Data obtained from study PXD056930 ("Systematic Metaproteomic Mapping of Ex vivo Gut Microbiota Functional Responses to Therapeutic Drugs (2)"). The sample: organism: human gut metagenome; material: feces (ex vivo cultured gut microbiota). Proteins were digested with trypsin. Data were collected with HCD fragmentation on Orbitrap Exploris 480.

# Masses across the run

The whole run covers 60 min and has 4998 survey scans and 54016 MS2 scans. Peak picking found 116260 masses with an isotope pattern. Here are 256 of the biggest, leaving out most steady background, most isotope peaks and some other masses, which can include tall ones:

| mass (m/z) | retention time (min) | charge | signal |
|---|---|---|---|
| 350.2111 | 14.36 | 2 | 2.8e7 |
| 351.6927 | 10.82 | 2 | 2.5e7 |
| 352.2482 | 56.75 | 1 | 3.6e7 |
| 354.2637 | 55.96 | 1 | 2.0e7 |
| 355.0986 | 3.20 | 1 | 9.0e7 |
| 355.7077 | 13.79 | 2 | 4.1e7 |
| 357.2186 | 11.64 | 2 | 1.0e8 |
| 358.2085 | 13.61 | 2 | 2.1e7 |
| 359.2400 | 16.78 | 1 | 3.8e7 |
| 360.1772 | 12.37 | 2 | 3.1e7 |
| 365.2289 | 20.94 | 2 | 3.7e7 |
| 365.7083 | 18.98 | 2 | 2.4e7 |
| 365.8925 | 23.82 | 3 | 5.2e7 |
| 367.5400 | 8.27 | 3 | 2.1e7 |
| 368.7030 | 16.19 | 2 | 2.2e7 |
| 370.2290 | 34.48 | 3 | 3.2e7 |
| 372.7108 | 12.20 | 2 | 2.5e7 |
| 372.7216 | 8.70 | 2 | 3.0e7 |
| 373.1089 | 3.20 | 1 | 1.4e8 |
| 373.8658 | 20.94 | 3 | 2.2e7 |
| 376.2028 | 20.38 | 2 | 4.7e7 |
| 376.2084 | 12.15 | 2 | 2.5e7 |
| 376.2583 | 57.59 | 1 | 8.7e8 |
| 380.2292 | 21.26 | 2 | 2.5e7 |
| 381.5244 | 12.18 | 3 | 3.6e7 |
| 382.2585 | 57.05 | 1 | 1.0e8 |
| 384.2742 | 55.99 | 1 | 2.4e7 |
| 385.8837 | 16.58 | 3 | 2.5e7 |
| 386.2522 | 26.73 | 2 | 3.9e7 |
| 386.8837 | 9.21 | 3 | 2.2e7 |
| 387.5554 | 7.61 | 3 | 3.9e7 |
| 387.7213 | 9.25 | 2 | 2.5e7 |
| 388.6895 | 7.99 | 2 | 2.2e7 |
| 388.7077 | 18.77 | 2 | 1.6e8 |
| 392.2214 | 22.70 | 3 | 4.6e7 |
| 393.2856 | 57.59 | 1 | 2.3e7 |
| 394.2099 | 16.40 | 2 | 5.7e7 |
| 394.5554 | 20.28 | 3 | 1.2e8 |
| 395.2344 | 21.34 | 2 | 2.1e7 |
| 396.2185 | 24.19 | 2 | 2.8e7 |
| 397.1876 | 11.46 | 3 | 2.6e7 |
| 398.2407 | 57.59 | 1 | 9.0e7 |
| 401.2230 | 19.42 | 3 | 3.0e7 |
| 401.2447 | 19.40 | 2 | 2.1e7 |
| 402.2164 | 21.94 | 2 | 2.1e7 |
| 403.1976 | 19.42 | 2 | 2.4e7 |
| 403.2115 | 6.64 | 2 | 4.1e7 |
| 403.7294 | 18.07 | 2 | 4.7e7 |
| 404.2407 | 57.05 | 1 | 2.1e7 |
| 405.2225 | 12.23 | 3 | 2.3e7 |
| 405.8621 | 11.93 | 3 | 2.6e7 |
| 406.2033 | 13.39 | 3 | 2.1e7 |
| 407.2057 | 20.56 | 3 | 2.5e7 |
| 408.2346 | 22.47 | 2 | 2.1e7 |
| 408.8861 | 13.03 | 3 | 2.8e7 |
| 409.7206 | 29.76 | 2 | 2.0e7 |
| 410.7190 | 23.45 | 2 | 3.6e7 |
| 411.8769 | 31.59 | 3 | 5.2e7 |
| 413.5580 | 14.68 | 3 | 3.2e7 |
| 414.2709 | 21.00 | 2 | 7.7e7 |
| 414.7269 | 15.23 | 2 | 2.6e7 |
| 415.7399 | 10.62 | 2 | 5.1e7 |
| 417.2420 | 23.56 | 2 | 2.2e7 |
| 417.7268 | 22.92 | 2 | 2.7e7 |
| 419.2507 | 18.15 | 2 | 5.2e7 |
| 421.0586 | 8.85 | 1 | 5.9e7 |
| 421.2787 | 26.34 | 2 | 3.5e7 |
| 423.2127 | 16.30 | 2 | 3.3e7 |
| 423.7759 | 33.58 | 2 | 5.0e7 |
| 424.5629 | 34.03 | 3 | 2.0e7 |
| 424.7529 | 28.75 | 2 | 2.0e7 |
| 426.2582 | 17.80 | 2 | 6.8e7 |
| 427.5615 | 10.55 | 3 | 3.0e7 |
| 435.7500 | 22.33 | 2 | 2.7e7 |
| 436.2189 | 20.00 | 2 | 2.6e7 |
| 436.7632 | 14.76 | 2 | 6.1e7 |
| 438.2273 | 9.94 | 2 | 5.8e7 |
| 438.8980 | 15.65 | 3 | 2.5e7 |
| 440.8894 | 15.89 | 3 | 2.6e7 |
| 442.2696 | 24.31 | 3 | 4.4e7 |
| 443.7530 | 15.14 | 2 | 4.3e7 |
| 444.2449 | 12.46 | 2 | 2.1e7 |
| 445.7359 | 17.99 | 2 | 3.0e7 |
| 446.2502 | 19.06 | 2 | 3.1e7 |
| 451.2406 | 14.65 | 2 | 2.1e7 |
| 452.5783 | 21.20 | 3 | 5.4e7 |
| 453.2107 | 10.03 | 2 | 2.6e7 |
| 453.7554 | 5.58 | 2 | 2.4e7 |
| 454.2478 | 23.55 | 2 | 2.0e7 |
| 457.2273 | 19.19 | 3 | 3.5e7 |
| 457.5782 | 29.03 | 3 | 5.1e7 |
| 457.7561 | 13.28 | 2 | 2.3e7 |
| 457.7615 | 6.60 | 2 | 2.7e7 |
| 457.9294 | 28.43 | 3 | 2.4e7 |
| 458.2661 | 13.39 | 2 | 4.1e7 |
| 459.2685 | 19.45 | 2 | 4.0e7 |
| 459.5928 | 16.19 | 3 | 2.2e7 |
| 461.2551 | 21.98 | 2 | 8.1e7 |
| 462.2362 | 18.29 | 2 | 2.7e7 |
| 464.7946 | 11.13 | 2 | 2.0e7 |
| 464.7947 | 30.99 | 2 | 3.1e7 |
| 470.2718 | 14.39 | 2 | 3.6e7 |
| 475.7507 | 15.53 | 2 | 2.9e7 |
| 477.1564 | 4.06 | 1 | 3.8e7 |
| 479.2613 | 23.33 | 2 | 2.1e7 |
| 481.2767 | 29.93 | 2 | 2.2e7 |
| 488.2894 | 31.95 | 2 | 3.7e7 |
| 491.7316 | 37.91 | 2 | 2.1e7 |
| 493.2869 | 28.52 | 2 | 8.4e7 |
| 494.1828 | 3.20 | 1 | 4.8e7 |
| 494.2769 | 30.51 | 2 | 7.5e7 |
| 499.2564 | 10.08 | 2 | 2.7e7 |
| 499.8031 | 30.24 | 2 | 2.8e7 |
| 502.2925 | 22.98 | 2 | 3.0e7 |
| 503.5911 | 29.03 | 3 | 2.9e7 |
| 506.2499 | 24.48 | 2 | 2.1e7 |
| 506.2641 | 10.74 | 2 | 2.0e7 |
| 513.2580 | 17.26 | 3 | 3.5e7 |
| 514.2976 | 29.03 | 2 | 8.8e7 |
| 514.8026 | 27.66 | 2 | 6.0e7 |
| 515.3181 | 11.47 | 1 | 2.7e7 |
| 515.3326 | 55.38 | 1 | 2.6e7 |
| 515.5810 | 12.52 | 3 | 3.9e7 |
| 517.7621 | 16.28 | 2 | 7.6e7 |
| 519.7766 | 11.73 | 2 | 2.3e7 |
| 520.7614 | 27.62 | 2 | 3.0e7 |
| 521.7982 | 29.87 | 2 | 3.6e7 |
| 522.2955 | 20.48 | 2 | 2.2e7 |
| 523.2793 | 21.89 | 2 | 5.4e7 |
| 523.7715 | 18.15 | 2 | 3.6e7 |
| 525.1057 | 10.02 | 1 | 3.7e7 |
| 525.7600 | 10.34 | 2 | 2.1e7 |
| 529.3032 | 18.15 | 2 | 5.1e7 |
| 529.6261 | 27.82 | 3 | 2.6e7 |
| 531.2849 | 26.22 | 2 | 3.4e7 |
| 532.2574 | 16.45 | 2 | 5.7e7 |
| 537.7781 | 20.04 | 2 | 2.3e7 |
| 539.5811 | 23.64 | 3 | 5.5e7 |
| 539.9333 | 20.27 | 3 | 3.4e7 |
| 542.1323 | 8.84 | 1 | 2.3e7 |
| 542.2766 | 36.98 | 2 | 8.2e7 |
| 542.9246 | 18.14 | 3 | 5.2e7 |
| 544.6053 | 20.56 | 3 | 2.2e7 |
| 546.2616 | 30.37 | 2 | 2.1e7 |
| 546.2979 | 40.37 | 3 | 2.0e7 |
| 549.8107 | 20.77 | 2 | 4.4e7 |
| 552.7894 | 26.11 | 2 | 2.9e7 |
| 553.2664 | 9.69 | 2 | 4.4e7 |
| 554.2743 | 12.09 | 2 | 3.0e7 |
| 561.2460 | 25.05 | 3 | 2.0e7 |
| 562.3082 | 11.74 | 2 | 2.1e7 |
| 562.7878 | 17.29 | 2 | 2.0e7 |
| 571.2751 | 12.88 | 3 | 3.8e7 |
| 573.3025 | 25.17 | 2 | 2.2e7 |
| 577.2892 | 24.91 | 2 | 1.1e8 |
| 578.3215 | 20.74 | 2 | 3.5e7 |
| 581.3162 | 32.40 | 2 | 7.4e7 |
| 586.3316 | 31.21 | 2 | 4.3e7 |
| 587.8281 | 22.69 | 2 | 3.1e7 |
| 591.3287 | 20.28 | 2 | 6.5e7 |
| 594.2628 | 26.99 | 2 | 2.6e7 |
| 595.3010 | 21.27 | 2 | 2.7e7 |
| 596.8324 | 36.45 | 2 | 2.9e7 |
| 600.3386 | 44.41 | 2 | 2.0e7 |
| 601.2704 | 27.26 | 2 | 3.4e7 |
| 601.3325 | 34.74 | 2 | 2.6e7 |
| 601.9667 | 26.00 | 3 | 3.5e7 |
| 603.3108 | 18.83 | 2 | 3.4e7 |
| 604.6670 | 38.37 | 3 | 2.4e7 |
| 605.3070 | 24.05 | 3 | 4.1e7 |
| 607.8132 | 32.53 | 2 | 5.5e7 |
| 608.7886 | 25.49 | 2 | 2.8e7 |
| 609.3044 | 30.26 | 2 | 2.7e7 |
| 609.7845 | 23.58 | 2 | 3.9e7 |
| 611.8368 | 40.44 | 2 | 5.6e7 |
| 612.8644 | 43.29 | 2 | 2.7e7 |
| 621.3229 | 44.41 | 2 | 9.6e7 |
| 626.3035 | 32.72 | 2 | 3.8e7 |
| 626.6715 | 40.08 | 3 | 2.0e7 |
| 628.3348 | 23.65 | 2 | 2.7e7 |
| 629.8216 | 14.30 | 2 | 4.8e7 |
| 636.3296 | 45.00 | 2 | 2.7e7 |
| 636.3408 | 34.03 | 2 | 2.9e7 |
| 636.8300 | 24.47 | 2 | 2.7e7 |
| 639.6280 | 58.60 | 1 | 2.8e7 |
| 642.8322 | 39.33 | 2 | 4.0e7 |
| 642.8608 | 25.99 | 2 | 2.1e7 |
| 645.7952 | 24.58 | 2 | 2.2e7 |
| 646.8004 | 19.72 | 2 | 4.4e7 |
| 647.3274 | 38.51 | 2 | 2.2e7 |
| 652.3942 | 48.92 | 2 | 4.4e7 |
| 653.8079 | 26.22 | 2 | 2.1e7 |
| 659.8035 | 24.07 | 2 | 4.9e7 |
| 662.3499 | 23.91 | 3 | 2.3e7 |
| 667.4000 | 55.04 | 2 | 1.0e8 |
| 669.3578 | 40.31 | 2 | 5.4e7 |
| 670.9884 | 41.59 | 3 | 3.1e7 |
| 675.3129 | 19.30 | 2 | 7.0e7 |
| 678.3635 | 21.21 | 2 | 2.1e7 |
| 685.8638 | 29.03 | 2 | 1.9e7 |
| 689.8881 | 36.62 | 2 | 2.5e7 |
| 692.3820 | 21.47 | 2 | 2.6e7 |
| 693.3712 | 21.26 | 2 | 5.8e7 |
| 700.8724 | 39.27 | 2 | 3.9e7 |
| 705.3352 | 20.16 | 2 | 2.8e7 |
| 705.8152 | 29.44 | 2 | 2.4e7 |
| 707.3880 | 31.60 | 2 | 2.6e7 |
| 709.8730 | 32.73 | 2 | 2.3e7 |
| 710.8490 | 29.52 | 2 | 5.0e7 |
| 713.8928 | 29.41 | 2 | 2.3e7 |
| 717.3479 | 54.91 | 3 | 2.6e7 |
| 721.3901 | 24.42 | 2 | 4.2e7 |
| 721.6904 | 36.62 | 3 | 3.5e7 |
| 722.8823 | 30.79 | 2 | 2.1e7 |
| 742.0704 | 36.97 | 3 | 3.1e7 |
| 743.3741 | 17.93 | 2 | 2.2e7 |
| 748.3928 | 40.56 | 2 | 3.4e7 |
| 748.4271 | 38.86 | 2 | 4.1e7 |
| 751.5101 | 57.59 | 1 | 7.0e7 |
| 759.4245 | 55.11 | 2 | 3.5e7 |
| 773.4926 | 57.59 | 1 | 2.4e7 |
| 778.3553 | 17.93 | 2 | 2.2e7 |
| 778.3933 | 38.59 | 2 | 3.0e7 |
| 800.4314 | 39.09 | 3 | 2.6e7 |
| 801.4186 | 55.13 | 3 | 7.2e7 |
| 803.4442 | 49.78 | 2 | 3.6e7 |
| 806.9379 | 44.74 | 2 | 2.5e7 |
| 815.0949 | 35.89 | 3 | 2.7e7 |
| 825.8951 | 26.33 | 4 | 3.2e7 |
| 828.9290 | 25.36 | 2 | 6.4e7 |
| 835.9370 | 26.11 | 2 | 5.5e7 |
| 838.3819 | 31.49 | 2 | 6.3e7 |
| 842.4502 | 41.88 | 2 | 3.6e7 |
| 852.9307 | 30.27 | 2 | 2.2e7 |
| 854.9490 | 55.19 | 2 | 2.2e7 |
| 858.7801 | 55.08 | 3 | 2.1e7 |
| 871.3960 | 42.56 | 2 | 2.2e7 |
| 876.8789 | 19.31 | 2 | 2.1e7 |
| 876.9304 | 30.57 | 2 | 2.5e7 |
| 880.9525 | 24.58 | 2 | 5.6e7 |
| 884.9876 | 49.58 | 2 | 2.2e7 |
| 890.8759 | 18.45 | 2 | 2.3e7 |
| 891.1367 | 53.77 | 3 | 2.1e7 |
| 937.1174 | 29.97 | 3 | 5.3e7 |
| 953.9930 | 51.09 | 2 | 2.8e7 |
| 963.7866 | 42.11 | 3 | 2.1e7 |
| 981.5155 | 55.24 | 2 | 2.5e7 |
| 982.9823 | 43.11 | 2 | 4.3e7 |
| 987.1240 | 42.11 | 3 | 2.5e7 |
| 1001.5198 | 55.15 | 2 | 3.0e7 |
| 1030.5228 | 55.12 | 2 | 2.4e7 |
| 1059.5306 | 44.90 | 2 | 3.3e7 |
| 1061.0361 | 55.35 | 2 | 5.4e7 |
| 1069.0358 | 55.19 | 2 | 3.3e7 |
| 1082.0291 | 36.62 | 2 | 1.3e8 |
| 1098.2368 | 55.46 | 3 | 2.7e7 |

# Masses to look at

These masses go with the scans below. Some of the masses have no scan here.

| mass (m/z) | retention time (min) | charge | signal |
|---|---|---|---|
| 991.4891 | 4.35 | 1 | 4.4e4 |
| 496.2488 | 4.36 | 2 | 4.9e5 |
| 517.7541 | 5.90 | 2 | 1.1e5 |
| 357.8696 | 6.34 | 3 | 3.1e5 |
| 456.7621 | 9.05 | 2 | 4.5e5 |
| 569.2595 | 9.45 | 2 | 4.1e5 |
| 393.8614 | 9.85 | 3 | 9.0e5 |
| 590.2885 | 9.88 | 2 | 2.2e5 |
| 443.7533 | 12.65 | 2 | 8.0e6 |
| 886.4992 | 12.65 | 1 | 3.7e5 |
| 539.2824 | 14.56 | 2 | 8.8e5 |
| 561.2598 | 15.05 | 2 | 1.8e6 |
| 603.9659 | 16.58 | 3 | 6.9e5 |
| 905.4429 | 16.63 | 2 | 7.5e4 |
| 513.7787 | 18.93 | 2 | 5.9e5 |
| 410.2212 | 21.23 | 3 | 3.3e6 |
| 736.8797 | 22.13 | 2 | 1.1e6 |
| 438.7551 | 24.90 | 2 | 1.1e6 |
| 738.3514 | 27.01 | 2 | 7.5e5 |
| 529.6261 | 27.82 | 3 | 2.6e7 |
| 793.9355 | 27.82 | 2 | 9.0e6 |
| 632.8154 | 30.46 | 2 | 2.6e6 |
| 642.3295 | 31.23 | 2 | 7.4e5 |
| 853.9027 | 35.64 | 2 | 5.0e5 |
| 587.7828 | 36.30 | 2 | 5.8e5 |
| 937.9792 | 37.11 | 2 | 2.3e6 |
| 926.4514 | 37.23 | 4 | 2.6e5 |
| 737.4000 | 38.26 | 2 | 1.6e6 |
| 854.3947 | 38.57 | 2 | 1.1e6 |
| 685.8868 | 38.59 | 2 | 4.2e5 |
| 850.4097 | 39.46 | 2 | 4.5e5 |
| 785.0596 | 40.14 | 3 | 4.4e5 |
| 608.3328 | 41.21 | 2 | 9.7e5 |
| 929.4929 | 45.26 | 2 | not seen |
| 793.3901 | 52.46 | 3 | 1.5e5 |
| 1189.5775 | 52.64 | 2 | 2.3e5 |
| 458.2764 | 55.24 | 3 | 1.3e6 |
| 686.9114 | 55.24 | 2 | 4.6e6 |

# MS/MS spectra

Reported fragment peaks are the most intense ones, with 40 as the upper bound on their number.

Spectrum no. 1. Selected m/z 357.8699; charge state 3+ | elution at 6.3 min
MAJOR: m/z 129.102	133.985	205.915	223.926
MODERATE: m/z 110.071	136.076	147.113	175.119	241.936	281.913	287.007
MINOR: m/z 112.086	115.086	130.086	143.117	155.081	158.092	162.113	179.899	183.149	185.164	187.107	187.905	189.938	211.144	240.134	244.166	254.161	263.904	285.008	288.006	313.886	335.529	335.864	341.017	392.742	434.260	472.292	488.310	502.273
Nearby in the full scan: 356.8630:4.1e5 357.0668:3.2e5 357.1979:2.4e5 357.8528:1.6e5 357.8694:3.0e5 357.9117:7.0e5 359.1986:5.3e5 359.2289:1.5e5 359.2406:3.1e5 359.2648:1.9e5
Ions assigned: no ion series assigned
Suggested sequence: no reliable match

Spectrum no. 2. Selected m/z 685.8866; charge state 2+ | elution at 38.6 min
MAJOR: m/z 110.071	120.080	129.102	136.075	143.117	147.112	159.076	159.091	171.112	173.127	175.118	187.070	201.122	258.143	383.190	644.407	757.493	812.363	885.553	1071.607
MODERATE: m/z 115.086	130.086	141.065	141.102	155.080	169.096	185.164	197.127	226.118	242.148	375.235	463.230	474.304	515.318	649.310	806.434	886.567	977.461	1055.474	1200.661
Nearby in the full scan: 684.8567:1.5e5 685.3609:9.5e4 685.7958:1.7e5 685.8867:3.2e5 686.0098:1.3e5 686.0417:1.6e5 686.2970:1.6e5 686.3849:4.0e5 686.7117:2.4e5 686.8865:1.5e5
Ions assigned: {"175.118": "y1", "375.235": "y3", "474.304": "y4", "644.407": "y6", "757.493": "y7", "885.553": "y8", "1071.607": "y10", "1200.661": "y11", "171.112": "b2", "143.117": "a2"}
Suggested sequence: GLEGEQLGIVSLR
Confidence in the match: 99%

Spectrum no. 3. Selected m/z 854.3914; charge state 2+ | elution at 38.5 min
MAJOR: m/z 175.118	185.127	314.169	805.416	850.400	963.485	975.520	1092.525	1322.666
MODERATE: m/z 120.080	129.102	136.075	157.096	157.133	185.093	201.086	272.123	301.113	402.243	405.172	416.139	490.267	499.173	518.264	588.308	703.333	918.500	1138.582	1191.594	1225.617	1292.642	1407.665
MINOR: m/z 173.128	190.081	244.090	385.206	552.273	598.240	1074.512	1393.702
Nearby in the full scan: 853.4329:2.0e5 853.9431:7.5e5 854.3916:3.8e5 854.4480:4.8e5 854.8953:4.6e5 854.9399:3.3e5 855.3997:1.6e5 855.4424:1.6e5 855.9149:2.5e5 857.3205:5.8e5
Ions assigned: {"175.118": "y1", "402.243": "y4", "588.308": "y6", "703.333": "y7", "850.400": "y8", "963.485": "y9", "1092.525": "y10", "1191.594": "y11", "1292.642": "y12", "1407.665": "y13", "301.113": "b3", "416.139": "b4", "1074.512": "y10-H2O", "499.173": "b5-H2O", "598.240": "b6-H2O", "244.090": "ADG internal", "272.123": "DGV internal", "120.080": "imm. F"}
Suggested sequence: N(+0.98)GQDTVELFDADGVAR
Confidence in the match: 95%

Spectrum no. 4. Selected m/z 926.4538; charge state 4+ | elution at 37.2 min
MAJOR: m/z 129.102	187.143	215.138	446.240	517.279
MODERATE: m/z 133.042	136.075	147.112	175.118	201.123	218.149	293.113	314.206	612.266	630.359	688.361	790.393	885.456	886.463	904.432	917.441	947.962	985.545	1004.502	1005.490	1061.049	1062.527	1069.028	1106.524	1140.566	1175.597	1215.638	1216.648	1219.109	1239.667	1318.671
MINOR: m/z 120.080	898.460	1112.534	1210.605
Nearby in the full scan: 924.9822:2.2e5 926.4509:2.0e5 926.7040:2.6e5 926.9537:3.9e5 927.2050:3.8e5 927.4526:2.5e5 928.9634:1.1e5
Ions assigned: {"147.112": "y1", "218.149": "y2", "446.240": "y4", "517.279": "y5", "630.359": "y6", "790.393": "y7", "904.432": "y8", "1005.490": "y9", "1106.524": "y10", "215.138": "b2", "314.206": "b3", "947.962": "b16++", "1004.502": "b17++", "1061.049": "b18++", "1175.597": "b21++", "1219.109": "b22++", "129.102": "y1-H2O", "201.123": "y2-NH3", "1210.605": "b22-NH3++", "187.143": "a2", "133.042": "imm. C(cam)", "136.075": "imm. Y"}
Suggested sequence: TIVYNVNHETLTKEDHIISAASC(+57.02)TTNC(+57.02)LAPMAK
Confidence in the match: 99%

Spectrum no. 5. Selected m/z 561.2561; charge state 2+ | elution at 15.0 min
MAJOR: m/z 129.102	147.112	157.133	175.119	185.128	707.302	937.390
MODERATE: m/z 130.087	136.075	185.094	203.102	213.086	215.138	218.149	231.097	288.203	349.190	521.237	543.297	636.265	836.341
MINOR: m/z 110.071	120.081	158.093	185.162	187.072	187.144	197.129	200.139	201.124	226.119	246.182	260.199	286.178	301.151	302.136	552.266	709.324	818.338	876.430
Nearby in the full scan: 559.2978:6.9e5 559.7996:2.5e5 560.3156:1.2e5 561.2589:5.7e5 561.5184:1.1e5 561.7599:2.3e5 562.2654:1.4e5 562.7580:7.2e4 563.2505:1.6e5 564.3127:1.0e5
Ions assigned: {"147.112": "y1", "218.149": "y2", "349.190": "y3", "521.237": "y5", "636.265": "y6", "707.302": "y7", "836.341": "y8", "937.390": "y9", "185.128": "b2", "286.178": "b3", "129.102": "y1-H2O", "130.087": "y1-NH3", "200.139": "y2-H2O", "201.124": "y2-NH3", "818.338": "y8-H2O", "157.133": "a2", "187.072": "AD internal", "187.144": "LT-CO internal", "197.129": "LT-H2O internal", "203.102": "TE-CO internal", "213.086": "TE-H2O internal", "215.138": "LT internal", "231.097": "TE internal", "302.136": "TEA internal"}
Suggested sequence: ALTEADGDMAK
Confidence in the match: 90%

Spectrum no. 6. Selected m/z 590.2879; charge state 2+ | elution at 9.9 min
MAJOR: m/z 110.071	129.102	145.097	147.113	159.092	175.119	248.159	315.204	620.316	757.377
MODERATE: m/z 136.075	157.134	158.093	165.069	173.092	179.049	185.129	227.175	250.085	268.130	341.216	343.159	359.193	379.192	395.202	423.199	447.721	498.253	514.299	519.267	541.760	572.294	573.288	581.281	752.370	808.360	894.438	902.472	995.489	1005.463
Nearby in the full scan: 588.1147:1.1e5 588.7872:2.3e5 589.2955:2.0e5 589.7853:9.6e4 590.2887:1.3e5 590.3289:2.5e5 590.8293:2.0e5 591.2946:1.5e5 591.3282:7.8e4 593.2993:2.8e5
Ions assigned: {"175.119": "y1", "519.267": "y5", "620.316": "y6", "757.377": "y7", "379.192": "y7++", "894.438": "y8", "447.721": "y8++", "995.489": "y9", "498.253": "y9++", "541.760": "y10++", "423.199": "b4", "1005.463": "b10", "158.093": "y1-NH3", "268.130": "b3-H2O", "395.202": "a4", "581.281": "parent-H2O++", "110.071": "imm. H"}
Suggested sequence: PSTHHTMGGVR
Confidence in the match: 99%

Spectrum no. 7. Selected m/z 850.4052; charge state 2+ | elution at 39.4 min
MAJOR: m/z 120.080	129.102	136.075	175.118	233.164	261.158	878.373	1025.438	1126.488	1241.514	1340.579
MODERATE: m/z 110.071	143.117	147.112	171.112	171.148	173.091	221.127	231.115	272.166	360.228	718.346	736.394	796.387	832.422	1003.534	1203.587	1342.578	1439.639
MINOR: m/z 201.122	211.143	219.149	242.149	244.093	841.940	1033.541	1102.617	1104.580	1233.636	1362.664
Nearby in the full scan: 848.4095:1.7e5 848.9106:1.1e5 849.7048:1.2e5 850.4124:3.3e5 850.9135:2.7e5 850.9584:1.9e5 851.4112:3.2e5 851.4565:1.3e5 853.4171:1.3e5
Ions assigned: {"175.118": "y1", "718.346": "y7", "878.373": "y8", "1025.438": "y9", "1126.488": "y10", "1241.514": "y11", "1340.579": "y12", "1439.639": "y13", "261.158": "b2", "360.228": "b3", "233.164": "a2", "173.091": "AT internal", "244.093": "NE internal", "120.080": "imm. F"}
Suggested sequence: LFVVDTFC(+57.02)GANEATR
Confidence in the match: 99%

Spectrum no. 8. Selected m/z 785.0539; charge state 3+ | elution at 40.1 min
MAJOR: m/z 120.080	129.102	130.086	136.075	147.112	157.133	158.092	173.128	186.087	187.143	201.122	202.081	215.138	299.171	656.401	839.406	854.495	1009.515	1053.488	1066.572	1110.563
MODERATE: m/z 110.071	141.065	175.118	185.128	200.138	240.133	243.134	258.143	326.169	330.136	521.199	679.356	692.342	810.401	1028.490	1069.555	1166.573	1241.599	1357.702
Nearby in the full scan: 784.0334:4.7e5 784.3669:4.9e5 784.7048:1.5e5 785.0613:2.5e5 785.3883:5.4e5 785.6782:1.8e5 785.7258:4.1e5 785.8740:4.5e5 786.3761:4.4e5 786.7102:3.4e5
Ions assigned: {"147.112": "y1", "656.401": "y6", "854.495": "y8", "1066.572": "y10", "186.087": "b2", "299.171": "b3", "129.102": "y1-H2O", "130.086": "y1-NH3", "200.138": "y2-H2O", "201.122": "y2-NH3", "158.092": "a2", "326.169": "PLD internal"}
Suggested sequence: NAIEEAEMAAKEPDPTPLDIAK
Confidence in the match: 90%

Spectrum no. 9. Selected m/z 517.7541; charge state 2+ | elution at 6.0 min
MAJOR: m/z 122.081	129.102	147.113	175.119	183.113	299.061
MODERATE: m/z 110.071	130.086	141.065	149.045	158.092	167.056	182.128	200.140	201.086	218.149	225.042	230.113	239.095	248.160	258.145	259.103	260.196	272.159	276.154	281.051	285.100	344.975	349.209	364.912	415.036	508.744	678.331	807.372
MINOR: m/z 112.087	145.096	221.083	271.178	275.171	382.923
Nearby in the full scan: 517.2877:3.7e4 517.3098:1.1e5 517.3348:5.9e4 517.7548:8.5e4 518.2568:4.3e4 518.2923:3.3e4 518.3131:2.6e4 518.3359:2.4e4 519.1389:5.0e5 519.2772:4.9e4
Ions assigned: {"147.113": "y1", "248.160": "y2", "349.209": "y3", "678.331": "y6", "807.372": "y7", "129.102": "y1-H2O", "130.086": "y1-NH3", "200.140": "a2", "508.744": "parent-H2O++"}
Suggested sequence: QVEAEETTK
Confidence in the match: 99%

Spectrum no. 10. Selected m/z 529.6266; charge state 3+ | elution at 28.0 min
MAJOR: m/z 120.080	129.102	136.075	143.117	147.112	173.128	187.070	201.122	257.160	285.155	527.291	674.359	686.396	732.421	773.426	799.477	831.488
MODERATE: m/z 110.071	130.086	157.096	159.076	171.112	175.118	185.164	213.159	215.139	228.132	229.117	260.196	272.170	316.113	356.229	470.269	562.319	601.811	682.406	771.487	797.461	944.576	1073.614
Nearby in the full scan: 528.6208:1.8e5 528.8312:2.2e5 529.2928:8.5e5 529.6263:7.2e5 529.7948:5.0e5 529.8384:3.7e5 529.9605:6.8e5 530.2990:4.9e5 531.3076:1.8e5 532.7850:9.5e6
Ions assigned: {"147.112": "y1", "562.319": "y5", "732.421": "y7", "831.488": "y8", "944.576": "y9", "1073.614": "y10", "157.096": "b2", "130.086": "y1-NH3", "201.122": "y2-NH3", "129.102": "a2", "316.113": "GEE internal"}
Suggested sequence: VGEEVEIVGIKDTAK
Confidence in the match: 99%

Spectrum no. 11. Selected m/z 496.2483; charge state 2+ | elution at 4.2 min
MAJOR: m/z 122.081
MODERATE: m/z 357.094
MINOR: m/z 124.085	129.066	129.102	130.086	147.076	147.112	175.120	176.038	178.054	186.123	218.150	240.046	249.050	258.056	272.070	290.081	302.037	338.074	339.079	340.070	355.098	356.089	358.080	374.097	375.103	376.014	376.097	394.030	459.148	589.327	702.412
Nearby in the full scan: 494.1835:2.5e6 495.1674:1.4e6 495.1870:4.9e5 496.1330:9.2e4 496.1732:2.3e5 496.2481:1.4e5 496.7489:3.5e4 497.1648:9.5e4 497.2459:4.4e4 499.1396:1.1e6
Ions assigned: {"147.112": "y1", "589.327": "y5", "702.412": "y6", "290.081": "b2", "129.102": "y1-H2O", "130.086": "y1-NH3", "272.070": "b2-H2O"}
Suggested sequence: EC(+57.02)IEQGKK
Confidence in the match: 90%

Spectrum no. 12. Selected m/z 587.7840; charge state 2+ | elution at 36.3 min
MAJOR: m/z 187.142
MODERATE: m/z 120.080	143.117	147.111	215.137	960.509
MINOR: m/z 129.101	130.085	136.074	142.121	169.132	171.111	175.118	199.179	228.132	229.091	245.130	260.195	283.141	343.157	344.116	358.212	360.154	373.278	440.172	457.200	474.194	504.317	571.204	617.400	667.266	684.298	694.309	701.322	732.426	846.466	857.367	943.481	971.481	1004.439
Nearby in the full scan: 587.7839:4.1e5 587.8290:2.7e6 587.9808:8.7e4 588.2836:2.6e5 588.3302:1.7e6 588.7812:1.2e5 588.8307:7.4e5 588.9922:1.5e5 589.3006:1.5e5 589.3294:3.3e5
Ions assigned: {"175.118": "y1", "694.309": "y6", "857.367": "y7", "1004.439": "y8", "171.111": "b2", "143.117": "a2", "120.080": "imm. F", "136.074": "imm. Y"}
Suggested sequence: GLFYGEEGFR
Confidence in the match: 45%
Runners-up: GIFYGEEGFR (confidence 45%)
Mass alone cannot separate the I and L versions.
Another precursor seems to contribute: TLNNDIMLIK [z=2] - y1 147.111, b2 215.137, y2 260.195, y3 373.278, y4 504.317, y5 617.400, y6 732.426, y7 846.466, y8 960.509

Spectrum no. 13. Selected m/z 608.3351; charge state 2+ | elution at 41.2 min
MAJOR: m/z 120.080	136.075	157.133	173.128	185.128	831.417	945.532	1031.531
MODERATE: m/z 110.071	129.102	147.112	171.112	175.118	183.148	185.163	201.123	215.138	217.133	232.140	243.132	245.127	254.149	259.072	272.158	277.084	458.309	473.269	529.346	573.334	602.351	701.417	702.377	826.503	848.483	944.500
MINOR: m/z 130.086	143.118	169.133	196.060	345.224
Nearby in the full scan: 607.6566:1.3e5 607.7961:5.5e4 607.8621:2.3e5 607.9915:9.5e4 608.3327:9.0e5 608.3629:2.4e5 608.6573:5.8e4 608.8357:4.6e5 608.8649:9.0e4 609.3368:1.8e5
Ions assigned: {"175.118": "y1", "232.140": "y2", "345.224": "y3", "458.309": "y4", "573.334": "y5", "702.377": "y6", "831.417": "y7", "944.500": "y8", "1031.531": "y9", "185.128": "b2", "272.158": "b3", "254.149": "b3-H2O", "157.133": "a2", "143.118": "LG-CO internal", "171.112": "LG internal", "173.128": "IS-CO internal", "201.123": "IS internal", "215.138": "IE-CO internal", "243.132": "IE internal"}
Suggested sequence: AISIEEDILGR
Confidence in the match: 99%

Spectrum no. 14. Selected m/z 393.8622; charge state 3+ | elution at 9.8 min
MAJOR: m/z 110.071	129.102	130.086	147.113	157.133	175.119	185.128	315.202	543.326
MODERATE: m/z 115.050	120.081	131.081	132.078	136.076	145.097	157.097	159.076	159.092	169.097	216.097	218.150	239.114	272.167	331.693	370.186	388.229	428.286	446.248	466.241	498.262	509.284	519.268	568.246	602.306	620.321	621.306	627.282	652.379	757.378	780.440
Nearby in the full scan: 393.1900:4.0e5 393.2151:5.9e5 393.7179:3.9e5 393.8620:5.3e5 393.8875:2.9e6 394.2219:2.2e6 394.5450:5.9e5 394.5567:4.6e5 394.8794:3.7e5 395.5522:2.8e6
Same neutral mass as scan 6, at another charge and at about the same time. The peaks in common include scan 6's y1, y5, y6 and y7.
Ions assigned: {"175.119": "y1", "388.229": "y4", "519.268": "y5", "620.321": "y6", "757.378": "y7", "602.306": "y6-H2O", "370.186": "y7-H2O++", "157.097": "a2", "110.071": "imm. H"}
Suggested sequence: PSTHHTMGGVR
Confidence in the match: 99%

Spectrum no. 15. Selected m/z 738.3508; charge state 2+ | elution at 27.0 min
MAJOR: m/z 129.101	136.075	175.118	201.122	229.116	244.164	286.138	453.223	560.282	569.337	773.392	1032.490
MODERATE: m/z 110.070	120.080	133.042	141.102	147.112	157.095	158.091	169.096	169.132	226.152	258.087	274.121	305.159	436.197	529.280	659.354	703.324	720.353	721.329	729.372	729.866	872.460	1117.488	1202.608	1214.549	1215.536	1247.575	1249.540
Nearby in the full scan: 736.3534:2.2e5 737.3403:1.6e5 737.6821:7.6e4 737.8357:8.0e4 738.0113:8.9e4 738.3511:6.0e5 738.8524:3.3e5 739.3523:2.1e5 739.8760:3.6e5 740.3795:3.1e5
Ions assigned: {"147.112": "y1", "244.164": "y2", "560.282": "y5", "659.354": "y6", "773.392": "y7", "872.460": "y8", "1032.490": "y9", "1247.575": "y12", "229.116": "b2", "286.138": "b3", "129.101": "y1-H2O", "226.152": "y2-H2O", "201.122": "a2", "157.095": "VG internal", "133.042": "imm. C(cam)"}
Suggested sequence: EVGGTC(+57.02)VNVGC(+57.02)VPK
Confidence in the match: 99%

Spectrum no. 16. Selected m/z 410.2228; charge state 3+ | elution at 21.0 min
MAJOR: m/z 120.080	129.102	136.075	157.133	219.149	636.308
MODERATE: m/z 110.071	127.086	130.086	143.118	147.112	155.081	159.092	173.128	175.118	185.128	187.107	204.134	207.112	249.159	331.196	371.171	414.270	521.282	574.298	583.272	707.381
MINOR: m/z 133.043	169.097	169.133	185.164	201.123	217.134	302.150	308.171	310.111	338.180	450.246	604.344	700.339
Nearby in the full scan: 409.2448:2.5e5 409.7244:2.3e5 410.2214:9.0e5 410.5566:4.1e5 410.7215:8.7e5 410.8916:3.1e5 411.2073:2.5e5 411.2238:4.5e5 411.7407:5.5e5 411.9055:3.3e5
Ions assigned: no ion series assigned
Suggested sequence: unassigned

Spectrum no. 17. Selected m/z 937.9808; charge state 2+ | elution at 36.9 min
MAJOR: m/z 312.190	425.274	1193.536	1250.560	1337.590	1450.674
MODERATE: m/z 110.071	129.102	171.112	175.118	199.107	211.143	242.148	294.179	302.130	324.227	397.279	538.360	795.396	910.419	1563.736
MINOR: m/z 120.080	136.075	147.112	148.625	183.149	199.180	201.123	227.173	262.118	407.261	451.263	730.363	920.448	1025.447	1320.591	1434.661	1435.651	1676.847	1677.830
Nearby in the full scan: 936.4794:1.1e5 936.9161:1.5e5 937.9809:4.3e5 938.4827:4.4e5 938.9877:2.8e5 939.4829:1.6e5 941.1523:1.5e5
Ions assigned: {"175.118": "y1", "451.263": "y3", "795.396": "y6", "910.419": "y7", "1025.447": "y8", "1193.536": "y10", "1250.560": "y11", "1337.590": "y12", "1450.674": "y13", "1676.847": "y15", "199.107": "b2", "312.190": "b3", "425.274": "b4", "538.360": "b5", "294.179": "b3-H2O", "407.261": "b4-H2O", "171.112": "a2", "397.279": "a4", "183.149": "PL-CO internal", "199.180": "LI-CO internal", "201.123": "IS internal", "211.143": "PL internal", "227.173": "LI internal", "324.227": "PLI internal", "136.075": "imm. Y"}
Suggested sequence: TPLIISGPADDNTELYR
Confidence in the match: 99%

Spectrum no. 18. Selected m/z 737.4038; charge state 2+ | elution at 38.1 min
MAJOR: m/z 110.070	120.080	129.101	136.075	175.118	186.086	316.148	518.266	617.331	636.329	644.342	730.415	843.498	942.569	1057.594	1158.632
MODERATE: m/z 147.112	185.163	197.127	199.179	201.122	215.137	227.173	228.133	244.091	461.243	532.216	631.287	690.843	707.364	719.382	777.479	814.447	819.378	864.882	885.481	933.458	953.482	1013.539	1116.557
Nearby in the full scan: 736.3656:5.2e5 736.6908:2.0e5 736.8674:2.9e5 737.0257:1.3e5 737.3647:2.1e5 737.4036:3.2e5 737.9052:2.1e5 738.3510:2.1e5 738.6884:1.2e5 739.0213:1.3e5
Ions assigned: {"175.118": "y1", "461.243": "y4", "518.266": "y5", "617.331": "y6", "730.415": "y7", "843.498": "y8", "942.569": "y9", "1057.594": "y10", "1158.632": "y11", "316.148": "b3", "532.216": "b5", "631.287": "b6", "1013.539": "b10", "186.086": "GQ internal", "197.127": "IT-H2O internal", "199.179": "IL-CO internal", "215.137": "IT internal", "227.173": "IL internal"}
Suggested sequence: SDITDVILVGGQTR
Confidence in the match: 99%

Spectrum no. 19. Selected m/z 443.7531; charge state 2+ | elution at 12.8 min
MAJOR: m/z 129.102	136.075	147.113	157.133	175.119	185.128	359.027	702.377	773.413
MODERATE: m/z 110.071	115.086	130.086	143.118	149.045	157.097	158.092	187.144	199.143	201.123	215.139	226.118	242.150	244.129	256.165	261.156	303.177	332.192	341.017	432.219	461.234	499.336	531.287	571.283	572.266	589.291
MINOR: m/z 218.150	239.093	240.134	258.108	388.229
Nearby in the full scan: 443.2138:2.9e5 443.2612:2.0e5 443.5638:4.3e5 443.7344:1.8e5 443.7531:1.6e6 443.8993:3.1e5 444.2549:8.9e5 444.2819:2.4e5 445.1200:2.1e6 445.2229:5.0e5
Ions assigned: {"147.113": "y1", "261.156": "y2", "332.192": "y3", "461.234": "y4", "589.291": "y5", "702.377": "y6", "773.413": "y7", "185.128": "b2", "129.102": "y1-H2O", "130.086": "y1-NH3", "244.129": "y2-NH3", "571.283": "y5-H2O", "572.266": "y5-NH3", "157.133": "a2", "242.150": "IQ internal", "258.108": "QE internal"}
Suggested sequence: IAIQEANK
Confidence in the match: 99%

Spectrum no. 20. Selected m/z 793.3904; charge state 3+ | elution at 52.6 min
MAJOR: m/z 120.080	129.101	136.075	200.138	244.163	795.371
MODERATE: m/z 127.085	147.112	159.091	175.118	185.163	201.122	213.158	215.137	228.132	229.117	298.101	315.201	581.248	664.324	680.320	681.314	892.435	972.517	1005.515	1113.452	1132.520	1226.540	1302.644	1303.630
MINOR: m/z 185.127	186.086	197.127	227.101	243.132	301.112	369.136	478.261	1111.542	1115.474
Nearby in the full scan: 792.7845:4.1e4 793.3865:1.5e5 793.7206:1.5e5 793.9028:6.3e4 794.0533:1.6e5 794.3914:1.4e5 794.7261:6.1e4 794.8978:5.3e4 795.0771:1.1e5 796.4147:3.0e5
Ions assigned: {"147.112": "y1", "244.163": "y2", "315.201": "y3", "478.261": "y4", "664.324": "y6", "892.435": "y8", "1005.515": "y9", "298.101": "b3", "369.136": "b4", "1113.452": "b11", "1226.540": "b12", "129.101": "y1-H2O", "185.163": "LV-CO internal", "201.122": "ID-CO internal", "213.158": "LV internal", "229.117": "ID internal", "120.080": "imm. F", "136.075": "imm. Y"}
Suggested sequence: (-17.03)-QADASADDKIDLFLVEADYAPK
Confidence in the match: 90%

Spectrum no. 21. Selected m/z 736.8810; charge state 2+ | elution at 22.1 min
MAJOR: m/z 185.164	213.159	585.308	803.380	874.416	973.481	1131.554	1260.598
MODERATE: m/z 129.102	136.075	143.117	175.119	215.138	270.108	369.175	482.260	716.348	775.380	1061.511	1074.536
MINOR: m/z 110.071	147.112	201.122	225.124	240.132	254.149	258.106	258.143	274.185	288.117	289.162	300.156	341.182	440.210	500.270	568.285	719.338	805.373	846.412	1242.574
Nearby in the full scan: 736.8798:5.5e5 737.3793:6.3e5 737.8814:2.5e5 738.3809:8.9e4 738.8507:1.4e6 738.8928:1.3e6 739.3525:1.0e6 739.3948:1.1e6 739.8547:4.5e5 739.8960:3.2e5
Ions assigned: {"175.119": "y1", "289.162": "y3", "585.308": "y6", "716.348": "y7", "803.380": "y8", "874.416": "y9", "973.481": "y10", "1074.536": "y11", "1131.554": "y12", "1260.598": "y13", "213.159": "b2", "500.270": "b5", "568.285": "y6-NH3", "482.260": "b5-H2O", "185.164": "a2", "201.122": "TV internal", "240.132": "GTV-H2O internal", "258.143": "GTV internal", "270.108": "EGT-H2O internal", "288.117": "EGT internal"}
Suggested sequence: LVEGTVASMPAQGGR
Confidence in the match: 99%

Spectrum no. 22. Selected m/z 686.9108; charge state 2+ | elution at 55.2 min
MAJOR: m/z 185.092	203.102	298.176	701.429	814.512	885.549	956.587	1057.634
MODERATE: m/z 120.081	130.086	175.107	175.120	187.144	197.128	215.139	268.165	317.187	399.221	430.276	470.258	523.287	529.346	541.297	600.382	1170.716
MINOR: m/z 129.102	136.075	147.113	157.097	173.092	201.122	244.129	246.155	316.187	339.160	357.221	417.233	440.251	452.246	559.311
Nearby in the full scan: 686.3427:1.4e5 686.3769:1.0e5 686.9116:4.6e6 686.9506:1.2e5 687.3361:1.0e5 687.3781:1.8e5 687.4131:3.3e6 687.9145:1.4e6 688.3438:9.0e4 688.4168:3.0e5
Ions assigned: {"175.120": "y1", "246.155": "y2", "430.276": "y4", "529.346": "y5", "600.382": "y6", "701.429": "y7", "814.512": "y8", "885.549": "y9", "956.587": "y10", "1057.634": "y11", "1170.716": "y12", "203.102": "b2", "316.187": "b3", "417.233": "b4", "559.311": "b6", "185.092": "b2-H2O", "298.176": "b3-H2O", "399.221": "b4-H2O", "470.258": "b5-H2O", "541.297": "b6-H2O", "175.107": "a2", "173.092": "TA internal", "187.144": "TL-CO internal", "197.128": "TL-H2O internal", "215.139": "TL internal", "244.129": "TAA internal"}
Suggested sequence: TTLTAAITAVLAAR
Confidence in the match: 99%

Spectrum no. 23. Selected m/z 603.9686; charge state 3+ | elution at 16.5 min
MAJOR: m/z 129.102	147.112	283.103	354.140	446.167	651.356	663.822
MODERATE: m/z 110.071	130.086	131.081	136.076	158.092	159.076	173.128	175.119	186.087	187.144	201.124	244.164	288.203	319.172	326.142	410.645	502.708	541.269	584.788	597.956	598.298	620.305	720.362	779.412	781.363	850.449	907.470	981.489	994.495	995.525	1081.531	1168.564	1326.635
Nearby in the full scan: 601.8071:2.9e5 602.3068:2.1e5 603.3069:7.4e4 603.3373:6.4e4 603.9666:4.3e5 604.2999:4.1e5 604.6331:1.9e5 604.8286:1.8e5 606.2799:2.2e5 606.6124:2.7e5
Ions assigned: {"175.119": "y1", "319.172": "y3", "651.356": "y6", "779.412": "y7", "850.449": "y8", "907.470": "y9", "994.495": "y10", "1081.531": "y11", "541.269": "y11++", "1168.564": "y12", "584.788": "y12++", "620.305": "y13++", "1326.635": "y14", "663.822": "y14++", "720.362": "y15++", "186.087": "b2", "283.103": "b3-NH3", "354.140": "b4-NH3", "158.092": "a2", "597.956": "parent-H2O+++", "131.081": "SA-CO internal", "159.076": "SA internal", "173.128": "IS-CO internal", "201.124": "IS internal"}
Suggested sequence: QGNAISASSSGAQGFKGSR
Confidence in the match: 99%

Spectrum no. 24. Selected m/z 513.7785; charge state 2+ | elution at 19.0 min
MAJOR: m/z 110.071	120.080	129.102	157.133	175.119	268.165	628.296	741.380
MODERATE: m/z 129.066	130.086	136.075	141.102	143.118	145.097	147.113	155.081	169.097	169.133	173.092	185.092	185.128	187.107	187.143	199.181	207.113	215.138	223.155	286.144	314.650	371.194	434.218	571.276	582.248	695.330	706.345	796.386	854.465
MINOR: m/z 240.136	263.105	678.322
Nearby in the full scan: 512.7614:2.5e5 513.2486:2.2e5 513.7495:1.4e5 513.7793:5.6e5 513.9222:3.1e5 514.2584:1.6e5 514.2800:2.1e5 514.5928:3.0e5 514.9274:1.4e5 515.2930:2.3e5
Ions assigned: {"175.119": "y1", "434.218": "y3", "571.276": "y4", "286.144": "y4++", "628.296": "y5", "314.650": "y5++", "741.380": "y6", "371.194": "y6++", "854.465": "y7", "173.092": "b2", "155.081": "b2-H2O", "268.165": "b3-H2O", "145.097": "a2", "187.143": "TI-CO internal", "215.138": "TI internal", "110.071": "imm. H"}
Suggested sequence: ATILGHMQR
Confidence in the match: 99%

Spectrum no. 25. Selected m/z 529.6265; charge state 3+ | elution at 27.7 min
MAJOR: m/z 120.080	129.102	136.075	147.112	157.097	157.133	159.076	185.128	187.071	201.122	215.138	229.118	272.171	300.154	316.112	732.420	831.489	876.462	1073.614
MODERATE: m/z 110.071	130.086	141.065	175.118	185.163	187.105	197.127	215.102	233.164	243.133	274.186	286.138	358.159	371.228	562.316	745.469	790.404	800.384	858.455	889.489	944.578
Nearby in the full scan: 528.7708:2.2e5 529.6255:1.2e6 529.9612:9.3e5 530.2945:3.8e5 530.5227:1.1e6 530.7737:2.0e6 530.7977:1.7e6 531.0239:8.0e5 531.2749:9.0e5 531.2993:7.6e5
The same precursor as scan 10 and at about the same time. Shared peaks include scan 10's b2, y1, y5, y7, y8, y9 and y10.
Ions assigned: {"147.112": "y1", "562.316": "y5", "732.420": "y7", "831.489": "y8", "944.578": "y9", "1073.614": "y10", "157.097": "b2", "286.138": "b3", "130.086": "y1-NH3", "201.122": "y2-NH3", "129.102": "a2", "316.112": "GEE internal", "358.159": "EEV internal"}
Suggested sequence: VGEEVEIVGIKDTAK
Confidence in the match: 99%

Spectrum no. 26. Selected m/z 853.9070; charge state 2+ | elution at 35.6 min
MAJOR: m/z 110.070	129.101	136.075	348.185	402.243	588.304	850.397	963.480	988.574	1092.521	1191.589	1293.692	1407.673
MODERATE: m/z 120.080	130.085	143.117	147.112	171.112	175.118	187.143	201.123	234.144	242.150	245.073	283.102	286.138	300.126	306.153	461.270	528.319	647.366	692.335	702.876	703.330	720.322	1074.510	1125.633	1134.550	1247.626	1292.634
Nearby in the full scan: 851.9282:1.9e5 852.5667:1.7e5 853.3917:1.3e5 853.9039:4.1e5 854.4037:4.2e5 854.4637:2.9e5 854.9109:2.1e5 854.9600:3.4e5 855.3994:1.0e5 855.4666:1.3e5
Compared with scan 3, the neutral mass is about 0.97 Da lighter. The peaks in common include scan 3's y6, y7, y8, y9, y10, y11, y12 and y13.
Ions assigned: {"175.118": "y1", "402.243": "y4", "588.304": "y6", "703.330": "y7", "850.397": "y8", "963.480": "y9", "1092.521": "y10", "1191.589": "y11", "1292.634": "y12", "1407.673": "y13", "300.126": "b3", "1074.510": "y10-H2O", "283.102": "b3-NH3", "143.117": "VA-CO internal", "171.112": "VA internal", "201.123": "TV internal", "120.080": "imm. F"}
Suggested sequence: NGQDTVELFDADGVAR
Confidence in the match: 99%

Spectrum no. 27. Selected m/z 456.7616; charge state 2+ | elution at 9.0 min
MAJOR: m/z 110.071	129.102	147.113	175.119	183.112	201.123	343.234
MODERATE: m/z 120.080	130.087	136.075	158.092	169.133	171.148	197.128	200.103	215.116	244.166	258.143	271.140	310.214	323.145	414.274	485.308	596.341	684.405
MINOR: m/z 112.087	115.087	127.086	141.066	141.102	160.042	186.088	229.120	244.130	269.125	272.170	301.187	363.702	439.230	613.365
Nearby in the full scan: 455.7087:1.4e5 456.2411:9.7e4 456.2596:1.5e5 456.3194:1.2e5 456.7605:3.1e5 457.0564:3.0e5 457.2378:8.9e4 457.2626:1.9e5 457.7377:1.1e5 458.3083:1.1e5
Ions assigned: {"147.113": "y1", "343.234": "y3", "414.274": "y4", "485.308": "y5", "613.365": "y6", "684.405": "y7", "229.120": "b2", "129.102": "y1-H2O", "130.087": "y1-NH3", "596.341": "y6-NH3", "201.123": "a2", "271.140": "AQA internal"}
Suggested sequence: EVAQAAPVK
Confidence in the match: 98%

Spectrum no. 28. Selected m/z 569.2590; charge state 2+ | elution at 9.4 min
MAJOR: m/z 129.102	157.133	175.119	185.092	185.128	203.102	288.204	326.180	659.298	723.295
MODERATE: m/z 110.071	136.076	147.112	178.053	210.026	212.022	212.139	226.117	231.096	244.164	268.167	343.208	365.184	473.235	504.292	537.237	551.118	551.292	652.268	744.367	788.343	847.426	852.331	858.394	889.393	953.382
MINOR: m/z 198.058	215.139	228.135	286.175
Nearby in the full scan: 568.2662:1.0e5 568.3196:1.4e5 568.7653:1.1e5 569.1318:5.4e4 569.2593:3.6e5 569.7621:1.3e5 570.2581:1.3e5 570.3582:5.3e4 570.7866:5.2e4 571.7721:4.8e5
Against scan 5, the neutral mass is about 16.01 Da heavier. Recurring here: that scan's b2, b3 and y1. Shifted by that mass: scan 5's y5 to 537.237, y7 to 723.295, y8 to 852.331, y9 to 953.382.
Ions assigned: {"147.112": "y1", "365.184": "y3", "537.237": "y5", "723.295": "y7", "852.331": "y8", "953.382": "y9", "185.128": "b2", "286.175": "b3", "129.102": "y1-H2O", "473.235": "y5-CH4SO", "659.298": "y7-CH4SO", "788.343": "y8-CH4SO", "268.167": "b3-H2O", "157.133": "a2"}
Suggested sequence: ALTEADGDM(+15.99)AK
Confidence in the match: 99%

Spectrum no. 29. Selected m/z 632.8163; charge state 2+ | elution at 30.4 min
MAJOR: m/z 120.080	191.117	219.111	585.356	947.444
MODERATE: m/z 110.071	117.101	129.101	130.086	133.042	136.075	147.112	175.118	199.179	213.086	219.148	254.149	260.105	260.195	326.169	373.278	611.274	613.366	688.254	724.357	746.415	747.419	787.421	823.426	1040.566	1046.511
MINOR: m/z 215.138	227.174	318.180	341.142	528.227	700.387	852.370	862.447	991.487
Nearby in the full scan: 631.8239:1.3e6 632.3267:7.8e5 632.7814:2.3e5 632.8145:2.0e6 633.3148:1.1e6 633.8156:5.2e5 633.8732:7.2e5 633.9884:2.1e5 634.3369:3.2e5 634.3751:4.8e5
Ions assigned: {"147.112": "y1", "260.195": "y2", "373.278": "y3", "585.356": "y5", "700.387": "y6", "787.421": "y7", "947.444": "y8", "1046.511": "y9", "219.111": "b2", "318.180": "b3", "129.101": "y1-H2O", "130.086": "y1-NH3", "191.117": "a2", "199.179": "LL-CO internal", "213.086": "DP internal", "227.174": "LL internal", "260.105": "VC(+57.02) internal", "326.169": "PDL internal", "120.080": "imm. F", "133.042": "imm. C(cam)"}
Suggested sequence: AFVC(+57.02)SDPDLLK
Confidence in the match: 50%
Runners-up: AFVC(+57.02)SDPDLIK (confidence 50%)
Mass alone cannot separate the I and L versions.

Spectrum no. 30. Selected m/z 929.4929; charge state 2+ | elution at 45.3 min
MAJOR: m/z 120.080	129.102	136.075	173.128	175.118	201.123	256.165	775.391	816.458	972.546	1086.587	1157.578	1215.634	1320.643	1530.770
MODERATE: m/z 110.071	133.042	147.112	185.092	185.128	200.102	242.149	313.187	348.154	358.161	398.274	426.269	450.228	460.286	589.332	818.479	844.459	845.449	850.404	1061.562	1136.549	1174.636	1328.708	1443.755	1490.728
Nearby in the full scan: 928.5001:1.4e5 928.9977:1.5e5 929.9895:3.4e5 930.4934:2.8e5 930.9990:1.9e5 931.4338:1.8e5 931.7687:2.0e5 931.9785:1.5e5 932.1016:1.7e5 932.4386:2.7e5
Ions assigned: {"147.112": "y1", "818.479": "y7", "1061.562": "y9", "1174.636": "y10", "200.102": "b3", "129.102": "y1-H2O", "120.080": "imm. F"}
Suggested sequence: AGAEGGQIIENPILSNFK
Confidence in the match: 90%

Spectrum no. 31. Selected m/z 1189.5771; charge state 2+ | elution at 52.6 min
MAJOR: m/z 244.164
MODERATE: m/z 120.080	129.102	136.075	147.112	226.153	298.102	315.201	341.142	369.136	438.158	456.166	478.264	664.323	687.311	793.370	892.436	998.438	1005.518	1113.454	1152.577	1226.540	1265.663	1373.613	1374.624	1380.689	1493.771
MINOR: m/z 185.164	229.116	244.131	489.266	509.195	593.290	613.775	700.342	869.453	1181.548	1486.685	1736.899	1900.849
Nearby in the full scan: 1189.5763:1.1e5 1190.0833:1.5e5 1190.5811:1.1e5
The same neutral mass as scan 20, in a different charge state and at about the same time. The peaks in common include scan 20's b12, y1, y2, y3, y4, y6, y8 and y9.
Ions assigned: {"147.112": "y1", "244.164": "y2", "315.201": "y3", "478.264": "y4", "593.290": "y5", "664.323": "y6", "793.370": "y7", "892.436": "y8", "1005.518": "y9", "1152.577": "y10", "1265.663": "y11", "1380.689": "y12", "1493.771": "y13", "1736.899": "y15", "298.102": "b3", "369.136": "b4", "456.166": "b5", "998.438": "b10", "1113.454": "b11", "1226.540": "b12", "613.775": "b12++", "1373.613": "b13", "687.311": "b13++", "1486.685": "b14", "1900.849": "b18", "129.102": "y1-H2O", "226.153": "y2-H2O", "438.158": "b5-H2O", "509.195": "b6-H2O", "341.142": "a4", "229.116": "ID internal", "489.266": "IDLF internal", "120.080": "imm. F", "136.075": "imm. Y", "1374.624": "b13 isotope"}
Suggested sequence: (-17.03)-QADASADDKIDLFLVEADYAPK
Confidence in the match: 99%

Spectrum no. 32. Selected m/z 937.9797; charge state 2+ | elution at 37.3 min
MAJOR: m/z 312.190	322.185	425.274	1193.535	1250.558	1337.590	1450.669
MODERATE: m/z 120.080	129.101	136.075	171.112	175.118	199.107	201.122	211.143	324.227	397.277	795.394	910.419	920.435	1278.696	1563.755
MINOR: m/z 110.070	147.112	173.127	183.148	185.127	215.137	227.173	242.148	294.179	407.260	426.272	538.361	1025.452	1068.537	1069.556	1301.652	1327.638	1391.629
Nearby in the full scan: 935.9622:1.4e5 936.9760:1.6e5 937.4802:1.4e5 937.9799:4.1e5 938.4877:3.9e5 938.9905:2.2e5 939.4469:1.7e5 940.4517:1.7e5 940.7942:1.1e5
The same precursor as scan 17 and at about the same time. Shared peaks include that scan's y1, y6, y7, y8, y10, y11, y12 and y13.
Ions assigned: {"175.118": "y1", "795.394": "y6", "910.419": "y7", "1025.452": "y8", "1193.535": "y10", "1250.558": "y11", "1337.590": "y12", "1450.669": "y13", "1563.755": "y14", "199.107": "b2", "312.190": "b3", "425.274": "b4", "538.361": "b5", "294.179": "b3-H2O", "407.260": "b4-H2O", "171.112": "a2", "397.277": "a4", "173.127": "IS-CO internal", "183.148": "PL-CO internal", "201.122": "IS internal", "211.143": "PL internal", "227.173": "LI internal", "324.227": "PLI internal", "136.075": "imm. Y"}
Suggested sequence: TPLIISGPADDNTELYR
Confidence in the match: 99%

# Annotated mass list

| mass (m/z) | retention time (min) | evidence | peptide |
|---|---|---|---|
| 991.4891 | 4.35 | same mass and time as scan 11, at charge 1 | EC(+57.02)IEQGKK |
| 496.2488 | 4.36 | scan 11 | EC(+57.02)IEQGKK |
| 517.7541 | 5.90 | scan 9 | QVEAEETTK |
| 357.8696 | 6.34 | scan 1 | unassigned |
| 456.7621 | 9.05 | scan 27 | EVAQAAPVK |
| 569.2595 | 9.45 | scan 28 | ALTEADGDM(+15.99)AK |
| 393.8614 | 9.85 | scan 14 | PSTHHTMGGVR |
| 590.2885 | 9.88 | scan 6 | PSTHHTMGGVR |
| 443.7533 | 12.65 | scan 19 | IAIQEANK |
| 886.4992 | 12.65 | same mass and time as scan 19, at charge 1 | IAIQEANK |
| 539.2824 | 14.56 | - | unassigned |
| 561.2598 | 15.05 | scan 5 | ALTEADGDMAK |
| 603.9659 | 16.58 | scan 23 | QGNAISASSSGAQGFKGSR |
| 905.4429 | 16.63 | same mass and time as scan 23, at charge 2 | QGNAISASSSGAQGFKGSR |
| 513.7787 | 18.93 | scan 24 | ATILGHMQR |
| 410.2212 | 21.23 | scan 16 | unassigned |
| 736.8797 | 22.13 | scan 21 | LVEGTVASMPAQGGR |
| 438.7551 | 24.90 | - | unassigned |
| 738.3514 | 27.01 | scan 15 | EVGGTC(+57.02)VNVGC(+57.02)VPK |
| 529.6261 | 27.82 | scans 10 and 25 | VGEEVEIVGIKDTAK |
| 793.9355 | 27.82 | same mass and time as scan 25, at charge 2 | VGEEVEIVGIKDTAK |
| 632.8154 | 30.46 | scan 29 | AFVC(+57.02)SDPDLLK (I or L uncertain) |
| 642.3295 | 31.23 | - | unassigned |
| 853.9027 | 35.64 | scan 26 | NGQDTVELFDADGVAR |
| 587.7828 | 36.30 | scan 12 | GLFYGEEGFR (I or L uncertain) |
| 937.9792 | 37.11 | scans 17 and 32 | TPLIISGPADDNTELYR |
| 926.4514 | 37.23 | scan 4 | TIVYNVNHETLTKEDHIISAASC(+57.02)TTNC(+57.02)LAPMAK |
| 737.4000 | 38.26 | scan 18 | SDITDVILVGGQTR |
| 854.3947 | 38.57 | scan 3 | N(+0.98)GQDTVELFDADGVAR |
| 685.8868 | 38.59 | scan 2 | GLEGEQLGIVSLR |
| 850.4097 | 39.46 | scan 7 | LFVVDTFC(+57.02)GANEATR |
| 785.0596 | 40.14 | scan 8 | NAIEEAEMAAKEPDPTPLDIAK |
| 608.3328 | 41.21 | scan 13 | AISIEEDILGR |
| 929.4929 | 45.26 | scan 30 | AGAEGGQIIENPILSNFK |
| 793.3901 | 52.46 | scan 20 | (-17.03)-QADASADDKIDLFLVEADYAPK |
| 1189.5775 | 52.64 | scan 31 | (-17.03)-QADASADDKIDLFLVEADYAPK |
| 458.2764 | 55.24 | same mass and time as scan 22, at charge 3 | TTLTAAITAVLAAR |
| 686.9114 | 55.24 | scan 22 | TTLTAAITAVLAAR |